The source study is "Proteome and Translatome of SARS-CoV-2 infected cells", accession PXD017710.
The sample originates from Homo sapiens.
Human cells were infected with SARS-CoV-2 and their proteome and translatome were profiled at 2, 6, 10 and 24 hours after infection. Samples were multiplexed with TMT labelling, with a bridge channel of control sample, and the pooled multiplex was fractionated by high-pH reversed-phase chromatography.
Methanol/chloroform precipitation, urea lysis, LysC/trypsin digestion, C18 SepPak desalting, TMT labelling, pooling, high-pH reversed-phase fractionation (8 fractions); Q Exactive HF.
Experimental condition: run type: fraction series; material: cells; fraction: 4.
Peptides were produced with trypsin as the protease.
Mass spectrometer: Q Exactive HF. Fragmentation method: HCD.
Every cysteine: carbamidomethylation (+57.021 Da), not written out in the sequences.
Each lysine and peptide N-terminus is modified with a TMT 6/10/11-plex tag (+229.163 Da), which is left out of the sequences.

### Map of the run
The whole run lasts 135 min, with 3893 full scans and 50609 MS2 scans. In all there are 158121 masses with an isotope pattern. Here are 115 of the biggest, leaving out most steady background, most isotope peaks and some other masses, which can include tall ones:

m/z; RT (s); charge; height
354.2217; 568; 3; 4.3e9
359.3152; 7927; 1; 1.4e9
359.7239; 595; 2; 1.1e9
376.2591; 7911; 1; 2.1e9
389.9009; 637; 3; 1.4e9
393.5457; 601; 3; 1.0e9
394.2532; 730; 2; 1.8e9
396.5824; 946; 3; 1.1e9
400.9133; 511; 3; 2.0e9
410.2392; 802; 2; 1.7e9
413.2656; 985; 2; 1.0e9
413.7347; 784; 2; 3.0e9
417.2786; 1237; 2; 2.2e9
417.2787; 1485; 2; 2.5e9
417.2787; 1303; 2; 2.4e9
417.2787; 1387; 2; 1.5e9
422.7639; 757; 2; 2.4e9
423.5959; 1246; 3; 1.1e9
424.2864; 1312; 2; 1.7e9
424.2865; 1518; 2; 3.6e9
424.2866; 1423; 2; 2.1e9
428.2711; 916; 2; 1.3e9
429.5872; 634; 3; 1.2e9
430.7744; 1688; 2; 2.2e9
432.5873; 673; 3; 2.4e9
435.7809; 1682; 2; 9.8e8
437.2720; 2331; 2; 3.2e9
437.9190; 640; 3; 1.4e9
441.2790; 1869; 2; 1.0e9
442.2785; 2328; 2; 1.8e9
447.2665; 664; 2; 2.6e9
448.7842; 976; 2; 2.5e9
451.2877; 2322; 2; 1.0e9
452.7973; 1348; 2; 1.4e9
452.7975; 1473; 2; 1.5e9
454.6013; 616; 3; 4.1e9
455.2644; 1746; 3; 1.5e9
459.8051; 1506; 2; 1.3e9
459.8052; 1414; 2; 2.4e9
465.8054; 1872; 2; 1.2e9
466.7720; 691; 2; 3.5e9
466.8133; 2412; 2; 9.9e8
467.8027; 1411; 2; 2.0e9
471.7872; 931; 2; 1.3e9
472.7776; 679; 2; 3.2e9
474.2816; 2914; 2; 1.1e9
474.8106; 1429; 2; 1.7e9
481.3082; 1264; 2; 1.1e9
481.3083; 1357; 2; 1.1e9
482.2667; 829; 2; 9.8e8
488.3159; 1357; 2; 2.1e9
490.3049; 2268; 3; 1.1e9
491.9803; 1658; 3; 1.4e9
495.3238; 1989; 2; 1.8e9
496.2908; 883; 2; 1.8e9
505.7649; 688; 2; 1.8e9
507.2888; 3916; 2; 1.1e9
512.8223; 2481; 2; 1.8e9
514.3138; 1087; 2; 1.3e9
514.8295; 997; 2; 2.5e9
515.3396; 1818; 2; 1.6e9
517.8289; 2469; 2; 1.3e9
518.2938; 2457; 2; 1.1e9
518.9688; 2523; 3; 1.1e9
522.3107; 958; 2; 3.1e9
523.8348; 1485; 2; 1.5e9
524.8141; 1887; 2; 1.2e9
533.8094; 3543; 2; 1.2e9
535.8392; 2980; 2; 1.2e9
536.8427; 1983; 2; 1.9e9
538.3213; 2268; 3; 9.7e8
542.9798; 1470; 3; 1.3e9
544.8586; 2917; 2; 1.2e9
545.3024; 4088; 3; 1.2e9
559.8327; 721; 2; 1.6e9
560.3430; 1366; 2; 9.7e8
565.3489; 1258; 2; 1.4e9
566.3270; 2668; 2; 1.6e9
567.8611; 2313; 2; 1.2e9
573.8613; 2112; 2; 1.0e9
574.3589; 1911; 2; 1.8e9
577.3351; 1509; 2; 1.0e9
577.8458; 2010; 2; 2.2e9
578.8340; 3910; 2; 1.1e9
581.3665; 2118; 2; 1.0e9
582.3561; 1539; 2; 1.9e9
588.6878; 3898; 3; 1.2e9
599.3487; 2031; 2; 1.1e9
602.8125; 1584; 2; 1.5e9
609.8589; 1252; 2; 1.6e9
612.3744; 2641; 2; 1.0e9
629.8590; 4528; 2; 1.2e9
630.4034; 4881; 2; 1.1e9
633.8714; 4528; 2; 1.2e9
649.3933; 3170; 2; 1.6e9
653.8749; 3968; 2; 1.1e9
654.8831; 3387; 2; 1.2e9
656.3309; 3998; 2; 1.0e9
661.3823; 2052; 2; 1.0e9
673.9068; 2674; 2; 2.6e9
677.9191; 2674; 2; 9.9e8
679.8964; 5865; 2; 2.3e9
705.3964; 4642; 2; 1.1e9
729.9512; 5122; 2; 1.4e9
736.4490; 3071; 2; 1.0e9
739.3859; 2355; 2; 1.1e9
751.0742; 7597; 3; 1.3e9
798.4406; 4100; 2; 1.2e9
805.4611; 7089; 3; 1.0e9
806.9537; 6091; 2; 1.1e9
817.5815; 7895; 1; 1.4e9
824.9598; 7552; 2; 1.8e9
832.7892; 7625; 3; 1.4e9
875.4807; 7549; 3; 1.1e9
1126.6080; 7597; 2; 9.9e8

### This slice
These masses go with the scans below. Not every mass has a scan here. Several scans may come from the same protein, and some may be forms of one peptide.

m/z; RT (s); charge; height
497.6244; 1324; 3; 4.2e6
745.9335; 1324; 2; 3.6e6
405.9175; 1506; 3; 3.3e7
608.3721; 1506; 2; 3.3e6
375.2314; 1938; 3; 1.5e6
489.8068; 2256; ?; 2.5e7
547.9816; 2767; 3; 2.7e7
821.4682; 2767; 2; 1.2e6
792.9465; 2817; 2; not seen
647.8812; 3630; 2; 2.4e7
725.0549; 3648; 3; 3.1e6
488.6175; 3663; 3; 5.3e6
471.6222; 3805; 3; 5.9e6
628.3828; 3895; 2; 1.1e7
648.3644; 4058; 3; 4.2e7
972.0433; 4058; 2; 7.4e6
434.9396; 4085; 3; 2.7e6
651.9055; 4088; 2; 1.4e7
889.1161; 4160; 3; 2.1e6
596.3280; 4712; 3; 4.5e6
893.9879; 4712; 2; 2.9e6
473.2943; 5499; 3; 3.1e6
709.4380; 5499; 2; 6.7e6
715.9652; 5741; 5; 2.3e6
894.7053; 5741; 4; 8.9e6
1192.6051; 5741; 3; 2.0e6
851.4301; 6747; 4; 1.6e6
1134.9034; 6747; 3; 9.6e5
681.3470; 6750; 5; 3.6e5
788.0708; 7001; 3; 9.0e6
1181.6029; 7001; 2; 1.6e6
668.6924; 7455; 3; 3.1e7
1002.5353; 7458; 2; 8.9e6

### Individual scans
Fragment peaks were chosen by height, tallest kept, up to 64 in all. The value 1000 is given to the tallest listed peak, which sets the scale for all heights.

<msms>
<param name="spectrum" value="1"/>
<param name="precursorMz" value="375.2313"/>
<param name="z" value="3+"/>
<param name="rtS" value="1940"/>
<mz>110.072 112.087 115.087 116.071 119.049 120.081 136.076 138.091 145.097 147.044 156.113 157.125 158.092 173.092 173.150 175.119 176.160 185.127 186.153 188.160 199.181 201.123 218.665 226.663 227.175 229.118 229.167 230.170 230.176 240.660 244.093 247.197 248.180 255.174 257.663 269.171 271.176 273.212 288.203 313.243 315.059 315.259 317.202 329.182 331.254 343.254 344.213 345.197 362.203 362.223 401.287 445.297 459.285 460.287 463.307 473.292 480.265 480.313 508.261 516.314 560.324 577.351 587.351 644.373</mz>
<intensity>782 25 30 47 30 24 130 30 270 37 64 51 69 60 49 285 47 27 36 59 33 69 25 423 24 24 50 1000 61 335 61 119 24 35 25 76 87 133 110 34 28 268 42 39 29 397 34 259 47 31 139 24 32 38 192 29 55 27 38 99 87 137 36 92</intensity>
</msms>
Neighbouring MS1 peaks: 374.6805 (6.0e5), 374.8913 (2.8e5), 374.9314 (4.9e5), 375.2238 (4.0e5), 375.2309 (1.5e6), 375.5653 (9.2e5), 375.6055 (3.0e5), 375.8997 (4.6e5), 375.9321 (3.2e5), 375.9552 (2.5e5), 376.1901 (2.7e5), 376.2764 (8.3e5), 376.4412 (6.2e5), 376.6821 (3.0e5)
Peptide: IHGADIIR (99%)
Fragment assignments: 110.07 -> imm. H; 112.09 -> imm. R-NH3; 158.09 -> y1-NH3; 175.12 -> y1; 199.18 -> II-CO internal; 201.12 -> DI-CO internal; 227.18 -> II internal; 229.12 -> DI internal; 230.17 -> cleaved tag; 240.66 -> b2²⁺; 244.09 -> GAD internal; 269.17 -> b3²⁺; 271.18 -> y2-NH3; 288.20 -> y2; 315.26 -> a1; 343.25 -> b1; 362.20 -> b5²⁺; 401.29 -> y3; 480.31 -> b2; 516.31 -> y4; 587.35 -> y5; 644.37 -> y6

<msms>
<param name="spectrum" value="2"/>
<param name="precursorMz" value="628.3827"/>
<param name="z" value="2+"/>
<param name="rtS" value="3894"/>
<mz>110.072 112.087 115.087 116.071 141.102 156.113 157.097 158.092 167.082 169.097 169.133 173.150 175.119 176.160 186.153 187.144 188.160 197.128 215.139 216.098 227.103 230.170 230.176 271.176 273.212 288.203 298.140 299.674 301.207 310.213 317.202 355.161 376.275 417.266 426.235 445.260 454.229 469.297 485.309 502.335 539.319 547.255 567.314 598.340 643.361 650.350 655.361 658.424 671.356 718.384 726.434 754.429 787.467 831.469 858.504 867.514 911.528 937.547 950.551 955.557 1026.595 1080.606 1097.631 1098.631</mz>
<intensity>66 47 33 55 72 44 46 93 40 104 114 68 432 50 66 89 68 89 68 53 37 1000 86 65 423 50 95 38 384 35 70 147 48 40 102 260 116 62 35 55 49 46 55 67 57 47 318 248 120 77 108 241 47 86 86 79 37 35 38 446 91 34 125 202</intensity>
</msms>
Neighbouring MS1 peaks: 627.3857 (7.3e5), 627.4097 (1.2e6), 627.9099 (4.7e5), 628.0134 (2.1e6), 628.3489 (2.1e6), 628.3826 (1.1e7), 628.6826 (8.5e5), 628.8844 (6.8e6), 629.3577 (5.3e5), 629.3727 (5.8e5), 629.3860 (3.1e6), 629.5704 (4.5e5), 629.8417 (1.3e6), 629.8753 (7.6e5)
Peptide: APAEGVLTLR (99%)
Fragment assignments: 112.09 -> imm. R-NH3; 141.10 -> PA-CO internal; 157.10 -> GV internal; 158.09 -> y1-NH3; 169.10 -> PA internal; 175.12 -> y1; 187.14 -> LT-CO internal; 197.13 -> LT-H2O internal; 215.14 -> LT internal; 230.17 -> cleaved tag; 271.18 -> y2-NH3; 273.21 -> a1; 288.20 -> y2; 298.14 -> PAE internal; 301.21 -> b1; 355.16 -> PAEG internal; 454.23 -> PAEGV internal; 469.30 -> b3; 485.31 -> y4-NH3; 502.34 -> y4; 567.31 -> PAEGVL internal; 598.34 -> b4; 655.36 -> b5; 658.42 -> y6; 726.43 -> a6; 754.43 -> b6; 787.47 -> y7; 858.50 -> y8; 867.51 -> b7; 937.55 -> y9-H2O; 950.55 -> b8-H2O; 955.56 -> y9

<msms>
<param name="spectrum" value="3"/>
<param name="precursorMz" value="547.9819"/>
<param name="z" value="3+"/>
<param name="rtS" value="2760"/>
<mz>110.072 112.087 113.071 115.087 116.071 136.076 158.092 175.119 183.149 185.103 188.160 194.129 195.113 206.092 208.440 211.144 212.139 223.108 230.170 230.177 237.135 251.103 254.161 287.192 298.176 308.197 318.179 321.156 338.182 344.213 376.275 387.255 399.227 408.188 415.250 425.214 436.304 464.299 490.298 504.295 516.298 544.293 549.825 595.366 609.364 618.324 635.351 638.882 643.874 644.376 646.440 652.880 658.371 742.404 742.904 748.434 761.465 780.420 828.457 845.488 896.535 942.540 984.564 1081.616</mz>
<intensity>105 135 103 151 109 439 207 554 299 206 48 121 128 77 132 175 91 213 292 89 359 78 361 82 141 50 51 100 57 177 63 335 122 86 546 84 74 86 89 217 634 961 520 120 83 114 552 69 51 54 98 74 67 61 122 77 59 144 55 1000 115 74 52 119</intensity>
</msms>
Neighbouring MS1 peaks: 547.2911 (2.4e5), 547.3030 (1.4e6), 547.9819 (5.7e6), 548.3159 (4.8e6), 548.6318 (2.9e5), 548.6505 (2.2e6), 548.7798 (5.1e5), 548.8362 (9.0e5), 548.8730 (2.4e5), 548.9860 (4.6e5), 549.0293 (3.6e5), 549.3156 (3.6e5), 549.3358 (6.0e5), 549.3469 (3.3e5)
Peptide: GGAEPRPLPLSYR (99%)
Fragment assignments: 112.09 -> imm. R-NH3; 136.08 -> imm. Y; 158.09 -> y1-NH3; 175.12 -> y1; 183.15 -> PL-CO internal; 211.14 -> PL internal; 223.11 -> SY-CO internal; 230.17 -> cleaved tag; 251.10 -> SY internal; 254.16 -> PR internal; 287.19 -> b1; 298.18 -> PLS internal; 308.20 -> PLP internal; 318.18 -> y5²⁺; 321.16 -> y2-NH3; 338.18 -> y2; 344.21 -> b2; 387.26 -> a3; 399.23 -> b6²⁺; 408.19 -> y3-NH3; 415.25 -> b3; 425.21 -> y3; 464.30 -> PRPL internal; 504.30 -> b8²⁺; 516.30 -> a4; 544.29 -> b4; 549.83 -> y9²⁺; 609.36 -> b10²⁺; 618.32 -> y5-NH3; 635.35 -> y5; 643.87 -> b11-H2O²⁺; 644.38 -> b11-H2O²⁺ M+1; 652.88 -> b11²⁺; 748.43 -> y6; 780.42 -> b6-NH3; 828.46 -> y7-NH3; 845.49 -> y7; 984.56 -> y8-NH3; 1081.62 -> y9-NH3

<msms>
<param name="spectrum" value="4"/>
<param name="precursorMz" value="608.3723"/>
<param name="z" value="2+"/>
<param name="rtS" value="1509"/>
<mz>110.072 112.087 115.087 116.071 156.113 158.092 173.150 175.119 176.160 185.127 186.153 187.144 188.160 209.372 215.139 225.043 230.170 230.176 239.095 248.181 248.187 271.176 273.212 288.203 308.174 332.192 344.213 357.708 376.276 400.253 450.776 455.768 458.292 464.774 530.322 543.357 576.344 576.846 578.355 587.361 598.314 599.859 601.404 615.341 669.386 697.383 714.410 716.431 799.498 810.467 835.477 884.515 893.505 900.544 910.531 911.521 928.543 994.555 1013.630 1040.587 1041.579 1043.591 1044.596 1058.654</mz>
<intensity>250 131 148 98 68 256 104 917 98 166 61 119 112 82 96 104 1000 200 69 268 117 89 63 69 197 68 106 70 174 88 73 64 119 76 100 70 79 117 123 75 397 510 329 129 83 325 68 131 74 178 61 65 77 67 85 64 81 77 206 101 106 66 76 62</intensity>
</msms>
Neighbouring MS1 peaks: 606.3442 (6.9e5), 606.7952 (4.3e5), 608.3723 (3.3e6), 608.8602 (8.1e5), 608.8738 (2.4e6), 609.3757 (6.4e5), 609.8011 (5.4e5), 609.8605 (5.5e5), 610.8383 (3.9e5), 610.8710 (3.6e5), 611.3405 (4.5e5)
Peptide: NRDVITLR (99%)
Fragment assignments: 112.09 -> imm. R-NH3; 158.09 -> y1-NH3; 175.12 -> y1; 187.14 -> IT-CO internal; 215.14 -> IT internal; 230.17 -> cleaved tag; 271.18 -> y2-NH3; 288.20 -> y2; 344.21 -> b1; 357.71 -> b4²⁺; 455.77 -> b6-H2O²⁺; 464.77 -> b6²⁺; 598.31 -> b3-NH3; 599.86 -> precursor-NH3²⁺; 601.40 -> y5; 615.34 -> b3; 697.38 -> b4-NH3; 714.41 -> b4; 716.43 -> y6; 810.47 -> b5-NH3; 900.54 -> a6; 910.53 -> b6-H2O; 911.52 -> b6-NH3; 928.54 -> b6

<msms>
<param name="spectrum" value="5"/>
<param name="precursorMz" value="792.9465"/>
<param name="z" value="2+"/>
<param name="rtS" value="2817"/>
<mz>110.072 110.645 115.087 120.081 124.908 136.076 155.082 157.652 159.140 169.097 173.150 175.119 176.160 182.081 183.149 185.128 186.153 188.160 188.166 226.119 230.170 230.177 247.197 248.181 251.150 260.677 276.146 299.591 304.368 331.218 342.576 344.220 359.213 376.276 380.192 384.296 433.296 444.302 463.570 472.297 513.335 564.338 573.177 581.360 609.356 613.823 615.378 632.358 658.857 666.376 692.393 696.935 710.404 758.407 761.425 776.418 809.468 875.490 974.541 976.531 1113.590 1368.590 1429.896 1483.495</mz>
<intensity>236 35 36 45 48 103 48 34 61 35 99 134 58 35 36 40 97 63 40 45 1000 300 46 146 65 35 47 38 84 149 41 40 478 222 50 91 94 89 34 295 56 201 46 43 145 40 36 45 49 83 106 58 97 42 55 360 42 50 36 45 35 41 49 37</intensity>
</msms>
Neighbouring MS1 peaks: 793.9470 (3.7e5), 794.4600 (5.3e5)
Peptide: EIHTVPDMGK (99%)
Fragment assignments: 110.07 -> imm. H; 230.17 -> cleaved tag; 251.15 -> IH internal; 331.22 -> a1; 359.21 -> b1; 376.28 -> y1; 433.30 -> y2; 444.30 -> a2; 472.30 -> b2; 564.34 -> y3; 581.36 -> a3; 609.36 -> b3; 692.39 -> b4-H2O; 710.40 -> b4; 758.41 -> y5-H2O; 776.42 -> y5; 809.47 -> b5; 875.49 -> y6; 976.53 -> y7; 1113.59 -> y8

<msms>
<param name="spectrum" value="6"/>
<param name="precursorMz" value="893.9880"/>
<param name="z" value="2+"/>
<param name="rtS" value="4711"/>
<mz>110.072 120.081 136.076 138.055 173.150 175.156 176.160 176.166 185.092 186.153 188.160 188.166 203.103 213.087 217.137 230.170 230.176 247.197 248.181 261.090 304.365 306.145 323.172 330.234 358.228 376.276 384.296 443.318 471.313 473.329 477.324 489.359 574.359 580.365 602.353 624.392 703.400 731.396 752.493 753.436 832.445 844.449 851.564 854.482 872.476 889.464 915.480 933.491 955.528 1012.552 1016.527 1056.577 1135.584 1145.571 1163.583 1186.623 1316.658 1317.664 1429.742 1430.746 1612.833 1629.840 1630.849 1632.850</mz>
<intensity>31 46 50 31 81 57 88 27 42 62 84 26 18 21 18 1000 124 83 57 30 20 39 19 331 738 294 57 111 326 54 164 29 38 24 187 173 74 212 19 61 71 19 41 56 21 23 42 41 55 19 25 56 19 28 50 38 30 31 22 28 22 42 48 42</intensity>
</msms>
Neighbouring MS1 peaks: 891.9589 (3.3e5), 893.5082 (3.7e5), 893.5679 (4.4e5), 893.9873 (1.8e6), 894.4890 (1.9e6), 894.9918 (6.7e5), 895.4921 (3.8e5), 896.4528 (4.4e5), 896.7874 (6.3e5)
Peptide: QLMETTTEFTK (99%)
Fragment assignments: 120.08 -> imm. F; 185.09 -> TT-H2O internal; 203.10 -> TT internal; 230.17 -> cleaved tag; 261.09 -> ME internal; 330.23 -> a1; 358.23 -> b1; 376.28 -> y1; 443.32 -> a2; 471.31 -> b2; 477.32 -> y2; 574.36 -> a3; 602.35 -> b3; 624.39 -> y3; 703.40 -> a4; 731.40 -> b4; 753.44 -> y4; 832.45 -> b5; 854.48 -> y5; 915.48 -> b6-H2O; 933.49 -> b6; 955.53 -> y6; 1016.53 -> b7-H2O; 1056.58 -> y7; 1135.58 -> a8; 1145.57 -> b8-H2O; 1163.58 -> b8; 1316.66 -> y9; 1317.66 -> y9 M+1; 1429.74 -> y10; 1430.75 -> y10 M+1

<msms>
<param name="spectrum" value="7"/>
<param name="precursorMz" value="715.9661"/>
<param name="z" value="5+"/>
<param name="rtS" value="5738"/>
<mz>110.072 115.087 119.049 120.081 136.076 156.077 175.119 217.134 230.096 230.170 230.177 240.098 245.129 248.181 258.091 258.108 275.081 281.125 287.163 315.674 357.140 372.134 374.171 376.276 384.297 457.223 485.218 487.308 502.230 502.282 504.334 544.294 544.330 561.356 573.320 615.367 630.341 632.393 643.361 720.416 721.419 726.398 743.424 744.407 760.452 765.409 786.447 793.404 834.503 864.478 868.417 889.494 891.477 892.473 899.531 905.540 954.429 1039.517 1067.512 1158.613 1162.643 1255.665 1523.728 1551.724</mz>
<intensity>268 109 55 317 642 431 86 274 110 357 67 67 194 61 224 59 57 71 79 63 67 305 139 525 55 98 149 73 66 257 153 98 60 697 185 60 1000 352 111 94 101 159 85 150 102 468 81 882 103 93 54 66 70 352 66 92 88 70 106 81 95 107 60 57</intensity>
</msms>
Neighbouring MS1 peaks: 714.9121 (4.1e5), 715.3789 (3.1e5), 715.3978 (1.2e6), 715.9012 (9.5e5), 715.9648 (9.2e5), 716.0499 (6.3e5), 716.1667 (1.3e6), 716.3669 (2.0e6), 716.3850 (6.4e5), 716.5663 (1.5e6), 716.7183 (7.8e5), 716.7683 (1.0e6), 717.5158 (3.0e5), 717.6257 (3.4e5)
Peptide: SGQAGYVPCNILGEARPEDAGAPFEQAGQK (90%)
Fragment assignments: 120.08 -> imm. F; 136.08 -> imm. Y; 217.13 -> PF-CO internal; 230.10 -> PC-CO internal; 230.17 -> cleaved tag; 240.10 -> EQ-H2O internal; 245.13 -> PF internal; 258.09 -> PC internal; 258.11 -> EQ internal; 275.08 -> CN internal; 372.13 -> PCN internal; 374.17 -> PFE internal; 376.28 -> y1; 485.22 -> PCNI internal; 487.31 -> y2-NH3; 502.23 -> PFEQ internal; 502.28 -> b3; 504.33 -> y2; 544.33 -> y3-NH3; 561.36 -> y3; 573.32 -> b4; 615.37 -> y4-NH3; 630.34 -> b5; 632.39 -> y4; 743.42 -> y5-NH3; 760.45 -> y5; 765.41 -> a6; 793.40 -> b6; 864.48 -> a7; 889.49 -> y6; 892.47 -> b7

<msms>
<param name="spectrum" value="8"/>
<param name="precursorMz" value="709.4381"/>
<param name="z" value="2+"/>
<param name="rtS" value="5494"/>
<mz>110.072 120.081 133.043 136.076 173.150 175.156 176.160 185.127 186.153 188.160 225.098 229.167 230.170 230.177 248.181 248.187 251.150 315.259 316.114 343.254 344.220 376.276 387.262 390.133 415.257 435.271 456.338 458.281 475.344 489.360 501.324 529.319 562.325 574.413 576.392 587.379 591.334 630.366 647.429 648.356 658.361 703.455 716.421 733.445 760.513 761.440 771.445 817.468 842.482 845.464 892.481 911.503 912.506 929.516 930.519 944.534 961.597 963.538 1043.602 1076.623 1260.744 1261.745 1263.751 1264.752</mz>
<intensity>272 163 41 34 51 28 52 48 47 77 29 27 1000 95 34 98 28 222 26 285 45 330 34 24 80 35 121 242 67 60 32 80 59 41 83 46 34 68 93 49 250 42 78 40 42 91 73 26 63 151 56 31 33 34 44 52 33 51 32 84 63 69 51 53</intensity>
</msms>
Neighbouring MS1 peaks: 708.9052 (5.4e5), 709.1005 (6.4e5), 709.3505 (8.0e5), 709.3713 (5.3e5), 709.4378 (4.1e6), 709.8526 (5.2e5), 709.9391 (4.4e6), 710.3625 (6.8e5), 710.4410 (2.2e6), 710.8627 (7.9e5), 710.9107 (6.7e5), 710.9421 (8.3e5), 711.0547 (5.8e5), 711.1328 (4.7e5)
Peptide: IDAEIASLK (99%)
Fragment assignments: 230.17 -> cleaved tag; 315.26 -> a1; 316.11 -> DAE internal; 343.25 -> b1; 376.28 -> y1; 458.28 -> b2; 489.36 -> y2; 501.32 -> a3; 529.32 -> b3; 576.39 -> y3; 630.37 -> a4; 647.43 -> y4; 658.36 -> b4; 760.51 -> y5; 771.45 -> b5; 842.48 -> b6; 911.50 -> b7-H2O; 912.51 -> b7-H2O M+1; 929.52 -> b7

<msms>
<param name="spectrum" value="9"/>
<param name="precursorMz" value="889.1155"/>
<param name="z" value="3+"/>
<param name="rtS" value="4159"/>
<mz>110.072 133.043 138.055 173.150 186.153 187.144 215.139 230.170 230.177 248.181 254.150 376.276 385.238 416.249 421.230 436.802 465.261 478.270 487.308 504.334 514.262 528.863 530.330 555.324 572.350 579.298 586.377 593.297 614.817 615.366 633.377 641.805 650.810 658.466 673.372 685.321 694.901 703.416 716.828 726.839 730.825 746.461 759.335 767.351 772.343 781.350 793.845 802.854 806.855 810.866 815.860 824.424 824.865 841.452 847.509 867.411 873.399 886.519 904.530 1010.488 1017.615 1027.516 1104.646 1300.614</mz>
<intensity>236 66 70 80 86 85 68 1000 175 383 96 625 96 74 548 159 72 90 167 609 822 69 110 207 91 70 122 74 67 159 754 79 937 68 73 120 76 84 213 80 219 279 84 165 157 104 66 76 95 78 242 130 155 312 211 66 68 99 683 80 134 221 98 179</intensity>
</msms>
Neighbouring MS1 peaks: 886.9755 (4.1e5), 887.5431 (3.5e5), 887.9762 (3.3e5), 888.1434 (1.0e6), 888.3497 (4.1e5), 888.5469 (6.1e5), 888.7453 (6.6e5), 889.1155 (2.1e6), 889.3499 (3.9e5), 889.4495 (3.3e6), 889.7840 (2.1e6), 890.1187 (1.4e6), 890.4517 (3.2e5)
Peptide: WRPGDADGTDCTSIGTIEQK (99%)
Fragment assignments: 133.04 -> imm. C(cam); 187.14 -> TI-CO internal; 215.14 -> TI internal; 230.17 -> cleaved tag; 376.28 -> y1; 416.25 -> b1; 421.23 -> b5²⁺; 487.31 -> y2-NH3; 504.33 -> y2; 514.26 -> b7²⁺; 555.32 -> b2-NH3; 572.35 -> b2; 593.30 -> b9²⁺; 615.37 -> y3-H2O; 633.38 -> y3; 641.81 -> b10-H2O²⁺; 650.81 -> b10²⁺; 730.83 -> b11²⁺; 746.46 -> y4; 772.34 -> b12-H2O²⁺; 781.35 -> b12²⁺; 815.86 -> b13-H2O²⁺; 824.42 -> b5-NH3; 824.87 -> b13²⁺; 841.45 -> b5; 847.51 -> y5; 886.52 -> y6-H2O; 904.53 -> y6; 1010.49 -> b7-NH3; 1017.62 -> y7; 1027.52 -> b7; 1104.65 -> y8; 1300.61 -> b10

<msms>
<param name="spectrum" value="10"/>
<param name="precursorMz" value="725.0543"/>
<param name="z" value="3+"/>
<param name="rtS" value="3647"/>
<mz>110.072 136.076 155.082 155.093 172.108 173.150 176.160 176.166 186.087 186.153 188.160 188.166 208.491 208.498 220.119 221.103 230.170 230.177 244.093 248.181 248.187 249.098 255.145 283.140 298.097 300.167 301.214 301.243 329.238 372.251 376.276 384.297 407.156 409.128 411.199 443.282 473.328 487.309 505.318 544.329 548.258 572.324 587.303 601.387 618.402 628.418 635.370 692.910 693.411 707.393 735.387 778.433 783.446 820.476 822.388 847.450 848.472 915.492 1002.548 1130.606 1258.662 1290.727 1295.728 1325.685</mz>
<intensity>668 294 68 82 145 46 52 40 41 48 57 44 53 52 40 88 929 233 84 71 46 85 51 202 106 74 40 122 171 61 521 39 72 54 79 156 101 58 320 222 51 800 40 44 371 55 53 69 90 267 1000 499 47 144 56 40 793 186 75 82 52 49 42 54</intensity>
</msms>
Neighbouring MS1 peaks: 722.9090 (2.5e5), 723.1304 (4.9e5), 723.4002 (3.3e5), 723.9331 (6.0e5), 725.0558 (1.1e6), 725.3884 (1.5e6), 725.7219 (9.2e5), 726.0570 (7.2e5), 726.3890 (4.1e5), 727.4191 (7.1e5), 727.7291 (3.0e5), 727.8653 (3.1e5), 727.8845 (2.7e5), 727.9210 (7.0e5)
Peptide: VNEYLPGQQHCLEK (99%)
Fragment assignments: 110.07 -> imm. H; 136.08 -> imm. Y; 155.08 -> PG internal; 186.09 -> GQ internal; 230.17 -> cleaved tag; 244.09 -> NE internal; 283.14 -> PGQ internal; 298.10 -> HC internal; 301.24 -> a1; 329.24 -> b1; 376.28 -> y1; 407.16 -> NEY internal; 411.20 -> PGQQ internal; 443.28 -> b2; 487.31 -> y2-H2O; 505.32 -> y2; 544.33 -> a3; 548.26 -> PGQQH internal; 572.32 -> b3; 618.40 -> y3; 707.39 -> a4; 735.39 -> b4; 778.43 -> y4; 820.48 -> a5; 848.47 -> b5; 915.49 -> y5; 1002.55 -> b7; 1130.61 -> b8; 1258.66 -> b9; 1325.69 -> y9

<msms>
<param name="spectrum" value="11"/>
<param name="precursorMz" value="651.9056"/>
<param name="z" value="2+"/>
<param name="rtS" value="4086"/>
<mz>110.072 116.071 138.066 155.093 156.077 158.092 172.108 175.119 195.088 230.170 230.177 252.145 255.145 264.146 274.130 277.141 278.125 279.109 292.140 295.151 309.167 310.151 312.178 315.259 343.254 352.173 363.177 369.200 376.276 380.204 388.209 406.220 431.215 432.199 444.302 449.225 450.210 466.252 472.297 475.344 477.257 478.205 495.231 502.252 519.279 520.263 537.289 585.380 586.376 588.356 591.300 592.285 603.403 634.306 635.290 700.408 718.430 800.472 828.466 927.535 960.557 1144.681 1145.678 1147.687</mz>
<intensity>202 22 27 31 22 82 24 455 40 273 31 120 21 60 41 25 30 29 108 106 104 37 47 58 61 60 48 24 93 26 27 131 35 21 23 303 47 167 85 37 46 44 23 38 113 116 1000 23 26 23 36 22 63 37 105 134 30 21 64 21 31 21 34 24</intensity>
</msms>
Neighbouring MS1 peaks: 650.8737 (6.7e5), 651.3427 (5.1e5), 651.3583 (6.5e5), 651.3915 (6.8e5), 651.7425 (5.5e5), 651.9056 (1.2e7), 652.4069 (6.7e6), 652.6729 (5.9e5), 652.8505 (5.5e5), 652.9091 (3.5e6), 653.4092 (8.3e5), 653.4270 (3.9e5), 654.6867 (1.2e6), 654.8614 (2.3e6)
Peptide: IELDQVK (90%)
Fragment assignments: 230.17 -> cleaved tag; 315.26 -> a1; 343.25 -> b1; 376.28 -> y1; 444.30 -> a2; 472.30 -> b2; 475.34 -> y2; 585.38 -> b3; 586.38 -> y3-NH3; 603.40 -> y3; 700.41 -> b4; 718.43 -> y4; 800.47 -> a5; 828.47 -> b5; 927.54 -> b6; 960.56 -> y6

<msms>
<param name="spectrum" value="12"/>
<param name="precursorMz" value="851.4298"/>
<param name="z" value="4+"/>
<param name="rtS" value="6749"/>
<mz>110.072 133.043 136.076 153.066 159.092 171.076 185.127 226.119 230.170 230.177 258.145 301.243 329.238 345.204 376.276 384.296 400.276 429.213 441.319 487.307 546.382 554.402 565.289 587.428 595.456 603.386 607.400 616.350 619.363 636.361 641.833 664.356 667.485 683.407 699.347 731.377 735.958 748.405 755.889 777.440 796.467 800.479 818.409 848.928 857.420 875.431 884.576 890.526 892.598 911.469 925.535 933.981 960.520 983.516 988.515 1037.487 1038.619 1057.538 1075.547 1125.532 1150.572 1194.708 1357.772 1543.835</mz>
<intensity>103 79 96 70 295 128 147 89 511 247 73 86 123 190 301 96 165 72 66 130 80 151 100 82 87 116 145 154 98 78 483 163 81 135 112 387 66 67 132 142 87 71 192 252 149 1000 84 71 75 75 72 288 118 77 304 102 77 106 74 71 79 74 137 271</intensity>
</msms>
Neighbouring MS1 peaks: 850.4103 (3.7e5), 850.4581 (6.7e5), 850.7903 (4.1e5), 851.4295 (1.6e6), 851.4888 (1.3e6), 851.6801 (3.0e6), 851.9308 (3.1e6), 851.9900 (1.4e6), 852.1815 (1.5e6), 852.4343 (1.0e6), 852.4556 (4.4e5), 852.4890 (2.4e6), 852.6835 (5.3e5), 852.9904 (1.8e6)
Peptide: VASEDSGLSTCTVGLWIDAGSRYENEK (99%)
Fragment assignments: 133.04 -> imm. C(cam); 136.08 -> imm. Y; 159.09 -> imm. W; 230.17 -> cleaved tag; 258.15 -> SGL internal; 301.24 -> a1; 329.24 -> b1; 376.28 -> y1; 400.28 -> b2; 487.31 -> b3; 616.35 -> b4; 619.36 -> y3; 641.83 -> y9²⁺; 699.35 -> y10²⁺; 731.38 -> b5; 748.41 -> y4; 755.89 -> y11²⁺; 818.41 -> b6; 848.93 -> y12²⁺; 857.42 -> b7-H2O; 875.43 -> b7; 911.47 -> y5; 933.98 -> y14²⁺; 960.52 -> a8; 983.52 -> y15²⁺; 988.52 -> b8; 1057.54 -> b9-H2O; 1075.55 -> b9

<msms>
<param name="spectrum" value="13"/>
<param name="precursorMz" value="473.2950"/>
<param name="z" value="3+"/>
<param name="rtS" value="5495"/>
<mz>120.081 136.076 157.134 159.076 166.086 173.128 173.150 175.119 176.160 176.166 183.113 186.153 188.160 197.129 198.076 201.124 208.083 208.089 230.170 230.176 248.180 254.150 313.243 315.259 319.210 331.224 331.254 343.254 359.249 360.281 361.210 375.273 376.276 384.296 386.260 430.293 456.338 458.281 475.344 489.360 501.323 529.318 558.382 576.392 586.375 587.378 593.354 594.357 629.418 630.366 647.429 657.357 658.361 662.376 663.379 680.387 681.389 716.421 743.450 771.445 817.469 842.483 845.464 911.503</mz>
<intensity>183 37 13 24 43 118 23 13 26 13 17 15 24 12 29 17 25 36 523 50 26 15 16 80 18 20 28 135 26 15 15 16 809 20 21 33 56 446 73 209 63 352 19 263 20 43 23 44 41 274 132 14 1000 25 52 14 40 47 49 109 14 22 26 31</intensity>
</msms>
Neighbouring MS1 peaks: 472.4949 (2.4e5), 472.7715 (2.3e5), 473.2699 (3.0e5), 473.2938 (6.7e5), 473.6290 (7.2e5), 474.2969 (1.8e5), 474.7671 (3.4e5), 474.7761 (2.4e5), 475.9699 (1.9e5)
Same neutral mass as scan 8, in a different charge state and at about the same time. Recurring here: that scan's b3, b4, b5, b6, y1, y2, y3 and y4.
Peptide: IDAEIASLK (99%)
Fragment assignments: 159.08 -> AS internal; 173.13 -> SL-CO internal; 183.11 -> SL-H2O internal; 201.12 -> SL internal; 230.17 -> cleaved tag; 315.26 -> a1; 343.25 -> b1; 359.25 -> y1-NH3; 376.28 -> y1; 458.28 -> b2; 489.36 -> y2; 501.32 -> a3; 529.32 -> b3; 558.38 -> y3-H2O; 576.39 -> y3; 629.42 -> y4-H2O; 630.37 -> a4; 647.43 -> y4; 658.36 -> b4; 743.45 -> a5; 771.45 -> b5; 842.48 -> b6; 911.50 -> b7-H2O

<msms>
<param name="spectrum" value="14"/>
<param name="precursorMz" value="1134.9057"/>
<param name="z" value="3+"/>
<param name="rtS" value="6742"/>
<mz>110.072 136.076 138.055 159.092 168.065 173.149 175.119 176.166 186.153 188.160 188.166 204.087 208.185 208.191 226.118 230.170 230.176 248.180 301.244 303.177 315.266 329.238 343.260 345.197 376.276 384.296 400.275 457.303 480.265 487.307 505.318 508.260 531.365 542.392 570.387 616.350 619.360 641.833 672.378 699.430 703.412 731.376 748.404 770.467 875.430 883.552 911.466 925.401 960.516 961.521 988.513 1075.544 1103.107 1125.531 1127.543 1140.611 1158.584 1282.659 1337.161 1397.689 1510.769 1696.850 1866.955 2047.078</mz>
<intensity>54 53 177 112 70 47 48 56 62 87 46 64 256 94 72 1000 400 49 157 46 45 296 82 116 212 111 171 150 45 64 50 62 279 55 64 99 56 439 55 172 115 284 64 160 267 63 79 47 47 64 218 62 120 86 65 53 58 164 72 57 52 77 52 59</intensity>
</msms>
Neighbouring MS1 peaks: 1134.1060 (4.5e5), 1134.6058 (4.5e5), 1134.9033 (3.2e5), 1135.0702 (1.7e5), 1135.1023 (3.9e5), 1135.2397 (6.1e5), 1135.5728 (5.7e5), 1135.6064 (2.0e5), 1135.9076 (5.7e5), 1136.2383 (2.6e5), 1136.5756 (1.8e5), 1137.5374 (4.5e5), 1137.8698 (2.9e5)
Same neutral mass as scan 12, at another charge and at about the same time. Shared peaks include scan 12's b7, b8, b9, y1, y3, y4, y5 and y9²⁺.
Peptide: VASEDSGLSTCTVGLWIDAGSRYENEK (99%)
Fragment assignments: 136.08 -> imm. Y; 159.09 -> imm. W; 230.17 -> cleaved tag; 301.24 -> a1; 329.24 -> b1; 376.28 -> y1; 400.28 -> b2; 487.31 -> b3; 505.32 -> y2; 616.35 -> b4; 619.36 -> y3; 641.83 -> y9²⁺; 731.38 -> b5; 748.40 -> y4; 875.43 -> b7; 911.47 -> y5; 960.52 -> a8; 988.51 -> b8; 1075.54 -> b9; 1158.58 -> b10-H2O; 1282.66 -> y9; 1397.69 -> y10; 1510.77 -> y11; 1696.85 -> y12; 1866.96 -> y14

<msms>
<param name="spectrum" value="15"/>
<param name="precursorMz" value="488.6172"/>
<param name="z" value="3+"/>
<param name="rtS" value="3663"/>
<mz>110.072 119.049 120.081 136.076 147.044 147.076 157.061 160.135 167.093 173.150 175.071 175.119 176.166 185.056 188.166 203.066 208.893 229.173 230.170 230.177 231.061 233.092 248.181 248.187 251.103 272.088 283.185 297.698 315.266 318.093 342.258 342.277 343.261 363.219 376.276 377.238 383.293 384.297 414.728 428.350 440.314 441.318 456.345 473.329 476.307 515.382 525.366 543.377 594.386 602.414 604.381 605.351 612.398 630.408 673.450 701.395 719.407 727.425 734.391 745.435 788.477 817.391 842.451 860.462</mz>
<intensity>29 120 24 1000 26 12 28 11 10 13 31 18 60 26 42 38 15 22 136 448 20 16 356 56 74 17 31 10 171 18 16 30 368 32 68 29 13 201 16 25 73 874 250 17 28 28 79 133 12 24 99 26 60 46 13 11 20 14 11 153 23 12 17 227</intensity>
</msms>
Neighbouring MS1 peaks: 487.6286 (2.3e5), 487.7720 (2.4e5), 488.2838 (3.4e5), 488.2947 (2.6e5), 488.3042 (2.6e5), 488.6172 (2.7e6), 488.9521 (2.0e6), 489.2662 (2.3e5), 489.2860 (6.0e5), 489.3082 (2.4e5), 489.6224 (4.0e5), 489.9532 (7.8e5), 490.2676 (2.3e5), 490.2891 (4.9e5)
Peptide: no confident match

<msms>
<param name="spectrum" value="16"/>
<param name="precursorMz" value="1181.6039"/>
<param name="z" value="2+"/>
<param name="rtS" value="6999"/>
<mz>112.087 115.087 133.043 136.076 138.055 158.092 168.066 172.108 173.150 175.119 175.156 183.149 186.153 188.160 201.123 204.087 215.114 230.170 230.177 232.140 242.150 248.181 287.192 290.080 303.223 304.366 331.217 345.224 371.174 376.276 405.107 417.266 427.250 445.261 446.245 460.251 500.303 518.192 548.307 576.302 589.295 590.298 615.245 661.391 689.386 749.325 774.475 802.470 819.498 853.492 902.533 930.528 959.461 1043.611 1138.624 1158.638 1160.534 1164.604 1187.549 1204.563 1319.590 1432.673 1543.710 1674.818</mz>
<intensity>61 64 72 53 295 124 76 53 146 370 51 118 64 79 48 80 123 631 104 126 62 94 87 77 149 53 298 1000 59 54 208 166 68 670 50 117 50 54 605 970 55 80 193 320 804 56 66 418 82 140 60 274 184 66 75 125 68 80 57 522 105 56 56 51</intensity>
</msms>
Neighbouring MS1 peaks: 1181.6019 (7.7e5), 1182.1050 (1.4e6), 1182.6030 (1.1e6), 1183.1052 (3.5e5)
Peptide: TNMLLQLDGSTPICEDIGR (99%)
Fragment assignments: 112.09 -> imm. R-NH3; 133.04 -> imm. C(cam); 158.09 -> y1-NH3; 175.12 -> y1; 215.11 -> y2-NH3; 230.17 -> cleaved tag; 232.14 -> y2; 242.15 -> LQ internal; 290.08 -> CE internal; 303.22 -> a1; 331.22 -> b1; 345.22 -> y3; 371.17 -> PIC internal; 405.11 -> CED internal; 417.27 -> a2; 427.25 -> b2-H2O; 445.26 -> b2; 460.25 -> y4; 518.19 -> ICED internal; 548.31 -> a3; 576.30 -> b3; 589.30 -> y5; 615.25 -> PICED internal; 661.39 -> a4; 689.39 -> b4; 749.33 -> y6; 774.48 -> a5; 802.47 -> b5; 902.53 -> a6; 930.53 -> b6; 959.46 -> y8; 1043.61 -> b7; 1158.64 -> b8; 1204.56 -> y11; 1319.59 -> y12; 1432.67 -> y13; 1543.71 -> y14-NH3

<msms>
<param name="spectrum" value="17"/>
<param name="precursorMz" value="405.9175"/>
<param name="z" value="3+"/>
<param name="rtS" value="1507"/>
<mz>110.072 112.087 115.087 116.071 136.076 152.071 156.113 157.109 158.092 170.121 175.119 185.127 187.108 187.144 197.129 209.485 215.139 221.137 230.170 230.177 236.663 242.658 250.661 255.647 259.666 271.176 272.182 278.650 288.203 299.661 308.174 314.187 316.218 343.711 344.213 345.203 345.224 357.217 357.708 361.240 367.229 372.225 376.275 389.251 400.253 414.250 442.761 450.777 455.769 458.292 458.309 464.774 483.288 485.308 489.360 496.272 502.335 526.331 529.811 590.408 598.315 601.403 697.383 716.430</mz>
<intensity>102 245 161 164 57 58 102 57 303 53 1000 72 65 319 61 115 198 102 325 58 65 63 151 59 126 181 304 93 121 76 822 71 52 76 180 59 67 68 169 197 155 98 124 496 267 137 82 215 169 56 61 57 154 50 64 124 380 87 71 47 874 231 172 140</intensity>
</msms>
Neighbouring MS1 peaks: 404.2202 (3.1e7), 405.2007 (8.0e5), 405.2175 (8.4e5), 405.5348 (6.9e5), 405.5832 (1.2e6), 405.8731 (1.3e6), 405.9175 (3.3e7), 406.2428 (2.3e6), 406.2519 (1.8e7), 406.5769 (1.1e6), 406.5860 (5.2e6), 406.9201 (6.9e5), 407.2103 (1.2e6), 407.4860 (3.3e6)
Same neutral mass as scan 4, at another charge and at about the same time. Recurring here: that scan's b1, b4²⁺, b6²⁺, y1, y2, y5 and y6.
Peptide: NRDVITLR (99%)
Fragment assignments: 112.09 -> imm. R-NH3; 157.11 -> y1-H2O; 158.09 -> y1-NH3; 175.12 -> y1; 187.14 -> IT-CO internal; 197.13 -> IT-H2O internal; 215.14 -> IT internal; 230.17 -> cleaved tag; 250.66 -> b2²⁺; 271.18 -> y2-NH3; 288.20 -> y2; 299.66 -> b3-NH3²⁺; 308.17 -> b3²⁺; 316.22 -> a1; 344.21 -> b1; 357.71 -> b4²⁺; 372.23 -> y3-NH3; 389.25 -> y3; 414.25 -> b5²⁺; 455.77 -> b6-H2O²⁺; 464.77 -> b6²⁺; 483.29 -> b2-NH3; 485.31 -> y4-NH3; 502.34 -> y4; 598.32 -> b3-NH3; 601.40 -> y5; 697.38 -> b4-NH3; 716.43 -> y6

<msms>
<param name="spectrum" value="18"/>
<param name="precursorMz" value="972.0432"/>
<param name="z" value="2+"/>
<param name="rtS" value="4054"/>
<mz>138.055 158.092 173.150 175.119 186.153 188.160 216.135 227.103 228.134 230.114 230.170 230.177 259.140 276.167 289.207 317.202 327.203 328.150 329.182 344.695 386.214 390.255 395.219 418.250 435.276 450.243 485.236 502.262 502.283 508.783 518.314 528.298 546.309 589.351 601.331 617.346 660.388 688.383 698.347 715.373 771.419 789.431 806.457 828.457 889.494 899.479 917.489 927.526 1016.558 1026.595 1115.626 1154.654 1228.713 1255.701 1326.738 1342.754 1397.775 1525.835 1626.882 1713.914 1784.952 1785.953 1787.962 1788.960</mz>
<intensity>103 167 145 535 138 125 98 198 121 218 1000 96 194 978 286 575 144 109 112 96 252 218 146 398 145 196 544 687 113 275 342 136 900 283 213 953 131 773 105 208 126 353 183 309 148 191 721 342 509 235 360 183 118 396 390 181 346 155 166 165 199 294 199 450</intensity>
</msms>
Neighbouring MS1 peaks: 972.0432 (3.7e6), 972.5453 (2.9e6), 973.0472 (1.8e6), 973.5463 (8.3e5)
Peptide: STQAATQVVLNVPETR (99%)
Fragment assignments: 158.09 -> y1-NH3; 175.12 -> y1; 227.10 -> PE internal; 228.13 -> QV internal; 230.11 -> TQ internal; 230.17 -> cleaved tag; 259.14 -> y2-NH3; 276.17 -> y2; 289.21 -> a1; 317.20 -> b1; 327.20 -> QVV internal; 328.15 -> PET internal; 329.18 -> TQV internal; 390.26 -> a2; 418.25 -> b2; 485.24 -> y4-NH3; 502.26 -> y4; 518.31 -> a3; 528.30 -> b3-H2O; 546.31 -> b3; 589.35 -> a4; 601.33 -> y5; 617.35 -> b4; 660.39 -> a5; 688.38 -> b5; 698.35 -> y6-NH3; 715.37 -> y6; 771.42 -> b6-H2O; 789.43 -> b6; 828.46 -> y7; 889.49 -> a7; 899.48 -> b7-H2O; 917.49 -> b7; 927.53 -> y8; 1016.56 -> b8; 1026.60 -> y9; 1115.63 -> b9; 1154.65 -> y10; 1228.71 -> b10; 1255.70 -> y11; 1326.74 -> y12; 1342.75 -> b11; 1397.78 -> y13; 1525.84 -> y14; 1626.88 -> y15

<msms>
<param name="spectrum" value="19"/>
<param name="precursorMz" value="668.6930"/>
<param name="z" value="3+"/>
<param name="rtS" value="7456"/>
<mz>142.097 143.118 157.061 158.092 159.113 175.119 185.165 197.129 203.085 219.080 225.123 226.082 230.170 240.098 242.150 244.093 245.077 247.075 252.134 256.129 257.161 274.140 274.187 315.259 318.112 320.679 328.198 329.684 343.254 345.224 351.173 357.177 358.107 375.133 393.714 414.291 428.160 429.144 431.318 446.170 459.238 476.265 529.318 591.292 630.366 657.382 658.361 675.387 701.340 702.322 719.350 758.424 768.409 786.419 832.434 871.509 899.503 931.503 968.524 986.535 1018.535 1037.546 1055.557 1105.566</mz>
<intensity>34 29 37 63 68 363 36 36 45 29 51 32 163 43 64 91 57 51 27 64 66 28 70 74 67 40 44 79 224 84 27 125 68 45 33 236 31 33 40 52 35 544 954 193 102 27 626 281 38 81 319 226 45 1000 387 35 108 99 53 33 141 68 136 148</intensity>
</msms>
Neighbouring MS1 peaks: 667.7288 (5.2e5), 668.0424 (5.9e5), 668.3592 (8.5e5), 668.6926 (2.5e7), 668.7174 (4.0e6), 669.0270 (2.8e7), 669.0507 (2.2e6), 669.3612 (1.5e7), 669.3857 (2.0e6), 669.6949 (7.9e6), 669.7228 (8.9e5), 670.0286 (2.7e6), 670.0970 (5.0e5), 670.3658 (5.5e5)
Peptide: LADEQLSSVIQDMAVR (99%)
Fragment assignments: 158.09 -> y1-NH3; 175.12 -> y1; 203.09 -> MA internal; 219.08 -> DM-CO internal; 230.17 -> cleaved tag; 242.15 -> QL internal; 244.09 -> QD internal; 245.08 -> DE internal; 247.08 -> DM internal; 256.13 -> SSV-H2O internal; 257.16 -> y2-NH3; 274.14 -> SSV internal; 274.19 -> y2; 315.26 -> a1; 318.11 -> DMA internal; 328.20 -> y3-NH3; 343.25 -> b1; 345.22 -> y3; 351.17 -> y6-H2O²⁺; 357.18 -> IQD internal; 375.13 -> QDM internal; 414.29 -> b2; 446.17 -> QDMA internal; 459.24 -> y4-NH3; 476.27 -> y4; 529.32 -> b3; 591.29 -> y5; 630.37 -> a4; 658.36 -> b4; 701.34 -> y6-H2O; 702.32 -> y6-NH3; 719.35 -> y6; 758.42 -> a5; 768.41 -> b5-H2O; 786.42 -> b5; 832.43 -> y7; 871.51 -> a6; 899.50 -> b6; 931.50 -> y8; 968.52 -> b7-H2O; 986.54 -> b7; 1018.54 -> y9; 1055.56 -> b8-H2O; 1105.57 -> y10

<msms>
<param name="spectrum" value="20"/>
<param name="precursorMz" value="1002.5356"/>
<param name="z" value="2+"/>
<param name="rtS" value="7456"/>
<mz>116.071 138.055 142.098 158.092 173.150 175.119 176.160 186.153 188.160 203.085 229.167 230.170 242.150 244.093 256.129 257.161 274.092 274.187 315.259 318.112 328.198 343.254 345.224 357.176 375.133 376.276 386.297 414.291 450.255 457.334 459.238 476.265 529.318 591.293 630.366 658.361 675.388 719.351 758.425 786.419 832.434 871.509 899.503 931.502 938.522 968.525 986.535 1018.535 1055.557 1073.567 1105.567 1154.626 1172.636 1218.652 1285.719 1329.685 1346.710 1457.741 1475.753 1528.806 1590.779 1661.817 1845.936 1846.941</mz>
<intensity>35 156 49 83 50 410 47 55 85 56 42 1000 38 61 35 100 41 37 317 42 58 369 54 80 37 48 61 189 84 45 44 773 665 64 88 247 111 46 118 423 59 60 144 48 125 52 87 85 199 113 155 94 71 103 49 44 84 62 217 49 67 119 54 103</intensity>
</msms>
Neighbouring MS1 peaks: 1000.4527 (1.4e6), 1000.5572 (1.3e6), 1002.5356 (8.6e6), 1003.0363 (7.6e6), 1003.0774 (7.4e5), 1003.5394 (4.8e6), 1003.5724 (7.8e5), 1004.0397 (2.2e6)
Same neutral mass as scan 19, at another charge and at about the same time. Recurring here: that scan's y3, y4, y5, y6, y7, y8, y9 and y10.
Peptide: LADEQLSSVIQDMAVR (99%)
Fragment assignments: 158.09 -> y1-NH3; 175.12 -> y1; 203.09 -> MA internal; 230.17 -> cleaved tag; 242.15 -> QL internal; 244.09 -> QD internal; 257.16 -> y2-NH3; 274.19 -> y2; 315.26 -> a1; 318.11 -> DMA internal; 328.20 -> y3-NH3; 343.25 -> b1; 345.22 -> y3; 357.18 -> IQD internal; 375.13 -> QDM internal; 386.30 -> a2; 414.29 -> b2; 459.24 -> y4-NH3; 476.27 -> y4; 529.32 -> b3; 591.29 -> y5; 630.37 -> a4; 658.36 -> b4; 719.35 -> y6; 758.43 -> a5; 786.42 -> b5; 832.43 -> y7; 871.51 -> a6; 899.50 -> b6; 931.50 -> y8; 968.53 -> b7-H2O; 986.54 -> b7; 1018.54 -> y9; 1055.56 -> b8-H2O; 1073.57 -> b8; 1105.57 -> y10; 1154.63 -> b9-H2O; 1172.64 -> b9; 1218.65 -> y11; 1285.72 -> b10; 1329.69 -> y12-NH3; 1346.71 -> y12; 1457.74 -> y13-H2O; 1475.75 -> y13; 1528.81 -> b12; 1590.78 -> y14; 1661.82 -> y15

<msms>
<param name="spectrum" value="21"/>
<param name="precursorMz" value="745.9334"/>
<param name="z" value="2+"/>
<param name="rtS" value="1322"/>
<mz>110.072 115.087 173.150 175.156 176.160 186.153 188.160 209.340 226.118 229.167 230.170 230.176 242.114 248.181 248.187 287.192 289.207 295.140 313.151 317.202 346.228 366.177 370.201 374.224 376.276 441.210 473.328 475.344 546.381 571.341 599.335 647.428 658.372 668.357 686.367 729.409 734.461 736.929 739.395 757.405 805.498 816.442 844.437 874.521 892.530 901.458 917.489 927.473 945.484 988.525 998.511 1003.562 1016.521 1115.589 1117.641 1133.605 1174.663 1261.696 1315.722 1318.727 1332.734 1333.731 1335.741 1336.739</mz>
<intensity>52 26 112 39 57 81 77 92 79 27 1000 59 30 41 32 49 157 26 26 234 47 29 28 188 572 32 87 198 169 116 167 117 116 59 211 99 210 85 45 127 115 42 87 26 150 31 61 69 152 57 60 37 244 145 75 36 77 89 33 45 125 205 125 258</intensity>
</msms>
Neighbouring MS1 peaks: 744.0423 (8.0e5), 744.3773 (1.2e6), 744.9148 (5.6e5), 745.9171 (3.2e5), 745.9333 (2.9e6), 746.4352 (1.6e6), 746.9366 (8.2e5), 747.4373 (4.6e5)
Peptide: SGPQSASTAVK (99%)
Fragment assignments: 226.12 -> PQ internal; 230.17 -> cleaved tag; 289.21 -> a1; 295.14 -> PQS-H2O internal; 313.15 -> PQS internal; 317.20 -> b1; 346.23 -> a2; 374.22 -> b2; 376.28 -> y1; 475.34 -> y2; 546.38 -> y3; 571.34 -> a4; 599.34 -> b4; 647.43 -> y4; 658.37 -> a5; 668.36 -> b5-H2O; 686.37 -> b5; 729.41 -> a6; 734.46 -> y5; 736.93 -> precursor-H2O²⁺; 739.40 -> b6-H2O; 757.41 -> b6; 805.50 -> y6; 816.44 -> a7; 844.44 -> b7; 874.52 -> y7-H2O; 892.53 -> y7; 917.49 -> a8; 927.47 -> b8-H2O; 945.48 -> b8; 988.53 -> a9; 998.51 -> b9-H2O; 1003.56 -> y8-NH3; 1016.52 -> b9; 1115.59 -> b10; 1117.64 -> y9; 1174.66 -> y10

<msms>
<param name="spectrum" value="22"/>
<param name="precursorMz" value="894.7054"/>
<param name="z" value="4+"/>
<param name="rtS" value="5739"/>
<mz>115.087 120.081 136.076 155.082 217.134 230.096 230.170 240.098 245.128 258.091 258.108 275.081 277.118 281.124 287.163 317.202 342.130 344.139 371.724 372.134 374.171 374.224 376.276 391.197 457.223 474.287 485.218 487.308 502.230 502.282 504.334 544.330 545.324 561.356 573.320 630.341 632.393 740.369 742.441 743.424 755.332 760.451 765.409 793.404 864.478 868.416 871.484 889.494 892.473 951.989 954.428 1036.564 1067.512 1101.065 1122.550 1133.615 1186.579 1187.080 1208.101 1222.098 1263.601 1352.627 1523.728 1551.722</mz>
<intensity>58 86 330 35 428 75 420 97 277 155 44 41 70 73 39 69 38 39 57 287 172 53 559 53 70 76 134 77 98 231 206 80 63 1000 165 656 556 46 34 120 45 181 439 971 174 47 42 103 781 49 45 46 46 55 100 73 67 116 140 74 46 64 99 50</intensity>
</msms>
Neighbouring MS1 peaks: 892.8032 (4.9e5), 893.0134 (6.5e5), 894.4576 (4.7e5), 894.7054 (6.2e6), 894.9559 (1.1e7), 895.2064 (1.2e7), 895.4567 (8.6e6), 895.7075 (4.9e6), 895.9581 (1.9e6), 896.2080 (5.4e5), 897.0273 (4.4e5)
The same neutral mass as scan 7, at another charge and at about the same time. The peaks in common include that scan's b6, b7, y1, y2, y3, y4, y5 and y6.
Peptide: SGQAGYVPCNILGEARPEDAGAPFEQAGQK (99%)
Fragment assignments: 120.08 -> imm. F; 136.08 -> imm. Y; 217.13 -> PF-CO internal; 230.10 -> PC-CO internal; 230.17 -> cleaved tag; 240.10 -> EQ-H2O internal; 245.13 -> PF internal; 258.09 -> PC internal; 258.11 -> EQ internal; 275.08 -> CN internal; 277.12 -> FE internal; 317.20 -> b1; 342.13 -> PED internal; 372.13 -> PCN internal; 374.17 -> PFE internal; 374.22 -> b2; 376.28 -> y1; 391.20 -> AGYV internal; 474.29 -> a3; 485.22 -> PCNI internal; 487.31 -> y2-NH3; 502.23 -> PFEQ internal; 502.28 -> b3; 504.33 -> y2; 544.33 -> y3-NH3; 545.32 -> a4; 561.36 -> y3; 573.32 -> b4; 630.34 -> b5; 632.39 -> y4; 743.42 -> y5-NH3; 760.45 -> y5; 765.41 -> a6; 793.40 -> b6; 864.48 -> a7; 871.48 -> y6-H2O; 889.49 -> y6; 892.47 -> b7; 951.99 -> b16²⁺; 1036.56 -> y7; 1122.55 -> b19²⁺; 1133.62 -> y8; 1186.58 -> b21²⁺; 1187.08 -> b21²⁺ M+1; 1222.10 -> b22²⁺; 1263.60 -> b10

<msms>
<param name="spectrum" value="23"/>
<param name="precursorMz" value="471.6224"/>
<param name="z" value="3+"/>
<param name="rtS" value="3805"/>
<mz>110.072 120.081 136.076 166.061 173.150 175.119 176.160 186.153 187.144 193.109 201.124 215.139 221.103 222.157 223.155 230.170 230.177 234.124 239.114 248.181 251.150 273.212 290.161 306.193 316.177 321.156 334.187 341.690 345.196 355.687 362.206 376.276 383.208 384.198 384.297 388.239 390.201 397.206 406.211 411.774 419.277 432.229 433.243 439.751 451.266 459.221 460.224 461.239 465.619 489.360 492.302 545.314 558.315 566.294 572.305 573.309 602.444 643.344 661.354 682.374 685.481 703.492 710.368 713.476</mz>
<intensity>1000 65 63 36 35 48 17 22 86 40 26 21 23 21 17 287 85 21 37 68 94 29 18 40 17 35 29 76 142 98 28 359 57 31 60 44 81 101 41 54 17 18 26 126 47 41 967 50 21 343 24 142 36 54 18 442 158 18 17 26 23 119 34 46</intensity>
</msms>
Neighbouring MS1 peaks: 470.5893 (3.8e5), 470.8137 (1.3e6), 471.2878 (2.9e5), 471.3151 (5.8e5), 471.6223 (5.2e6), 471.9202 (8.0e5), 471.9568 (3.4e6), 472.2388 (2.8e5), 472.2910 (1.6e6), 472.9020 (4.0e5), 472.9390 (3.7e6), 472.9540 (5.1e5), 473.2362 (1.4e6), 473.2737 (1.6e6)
Peptide: no peptide assigned

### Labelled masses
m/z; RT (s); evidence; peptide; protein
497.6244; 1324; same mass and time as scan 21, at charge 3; SGPQSASTAVK; DIDO1
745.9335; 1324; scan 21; SGPQSASTAVK; DIDO1
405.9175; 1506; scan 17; NRDVITLR; STARD10
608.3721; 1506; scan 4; NRDVITLR; STARD10
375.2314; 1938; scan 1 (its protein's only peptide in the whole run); IHGADIIR; SYTL2 (rests on one peptide)
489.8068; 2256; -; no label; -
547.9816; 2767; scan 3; GGAEPRPLPLSYR; ABHD11
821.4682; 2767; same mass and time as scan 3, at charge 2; GGAEPRPLPLSYR; ABHD11
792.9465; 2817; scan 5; EIHTVPDMGK; PTPA (or a close relative)
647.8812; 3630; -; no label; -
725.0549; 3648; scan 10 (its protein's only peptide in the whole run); VNEYLPGQQHCLEK; FARP2 (rests on one peptide)
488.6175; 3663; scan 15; no label; -
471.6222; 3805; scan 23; no label; -
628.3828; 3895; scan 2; APAEGVLTLR; EPS8L2
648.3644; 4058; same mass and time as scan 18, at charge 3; STQAATQVVLNVPETR; PMPCB
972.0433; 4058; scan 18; STQAATQVVLNVPETR; PMPCB
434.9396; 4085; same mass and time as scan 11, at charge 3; IELDQVK; CCDC90B
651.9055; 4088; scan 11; IELDQVK; CCDC90B
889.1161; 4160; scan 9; WRPGDADGTDCTSIGTIEQK; DIDO1
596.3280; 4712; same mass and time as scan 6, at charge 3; QLMETTTEFTK; CCDC90B
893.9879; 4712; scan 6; QLMETTTEFTK; CCDC90B
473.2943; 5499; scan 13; IDAEIASLK; CCDC90B
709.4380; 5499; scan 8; IDAEIASLK; CCDC90B
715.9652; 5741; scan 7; SGQAGYVPCNILGEARPEDAGAPFEQAGQK; EPS8L2
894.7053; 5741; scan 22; SGQAGYVPCNILGEARPEDAGAPFEQAGQK; EPS8L2
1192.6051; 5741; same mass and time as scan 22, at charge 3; SGQAGYVPCNILGEARPEDAGAPFEQAGQK; EPS8L2
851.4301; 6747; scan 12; VASEDSGLSTCTVGLWIDAGSRYENEK; PMPCB
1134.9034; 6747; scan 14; VASEDSGLSTCTVGLWIDAGSRYENEK; PMPCB
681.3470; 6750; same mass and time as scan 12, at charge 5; VASEDSGLSTCTVGLWIDAGSRYENEK; PMPCB
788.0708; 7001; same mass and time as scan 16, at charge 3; TNMLLQLDGSTPICEDIGR; PMPCB
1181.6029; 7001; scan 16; TNMLLQLDGSTPICEDIGR; PMPCB
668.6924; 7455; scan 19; LADEQLSSVIQDMAVR; ABHD11
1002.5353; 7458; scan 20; LADEQLSSVIQDMAVR; ABHD11

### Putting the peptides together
- Scans 2, 7 and 22: 2 peptides of Epidermal growth factor receptor kinase substrate 8-like protein 2 (EPS8L2, Q9H6S3). These scans cover residues 296-305 and 535-564 of its 715 residues.
- Scans 3, 19 and 20: 2 peptides of sn-1-specific diacylglycerol lipase ABHD11 (ABHD11, Q8NFV4). These scans cover residues 37-49 and 192-207 of its 306 residues.
- Scans 6, 8, 11 and 13: 3 peptides of Coiled-coil domain-containing protein 90B, mitochondrial (CCDC90B, Q9GZT6). These scans cover residues 146-152, 187-197 and 213-221 of its 254 residues.
- Scans 9 and 21: 2 peptides of Death-inducer obliterator 1 (DIDO1, Q9BTC0). These scans cover residues 123-133 and 340-359 of its 2240 residues.
- Scans 12, 14, 16 and 18: 3 peptides of Mitochondrial-processing peptidase subunit beta (PMPCB, O75439). These scans cover residues 44-59, 69-95 and 406-424 of its 489 residues.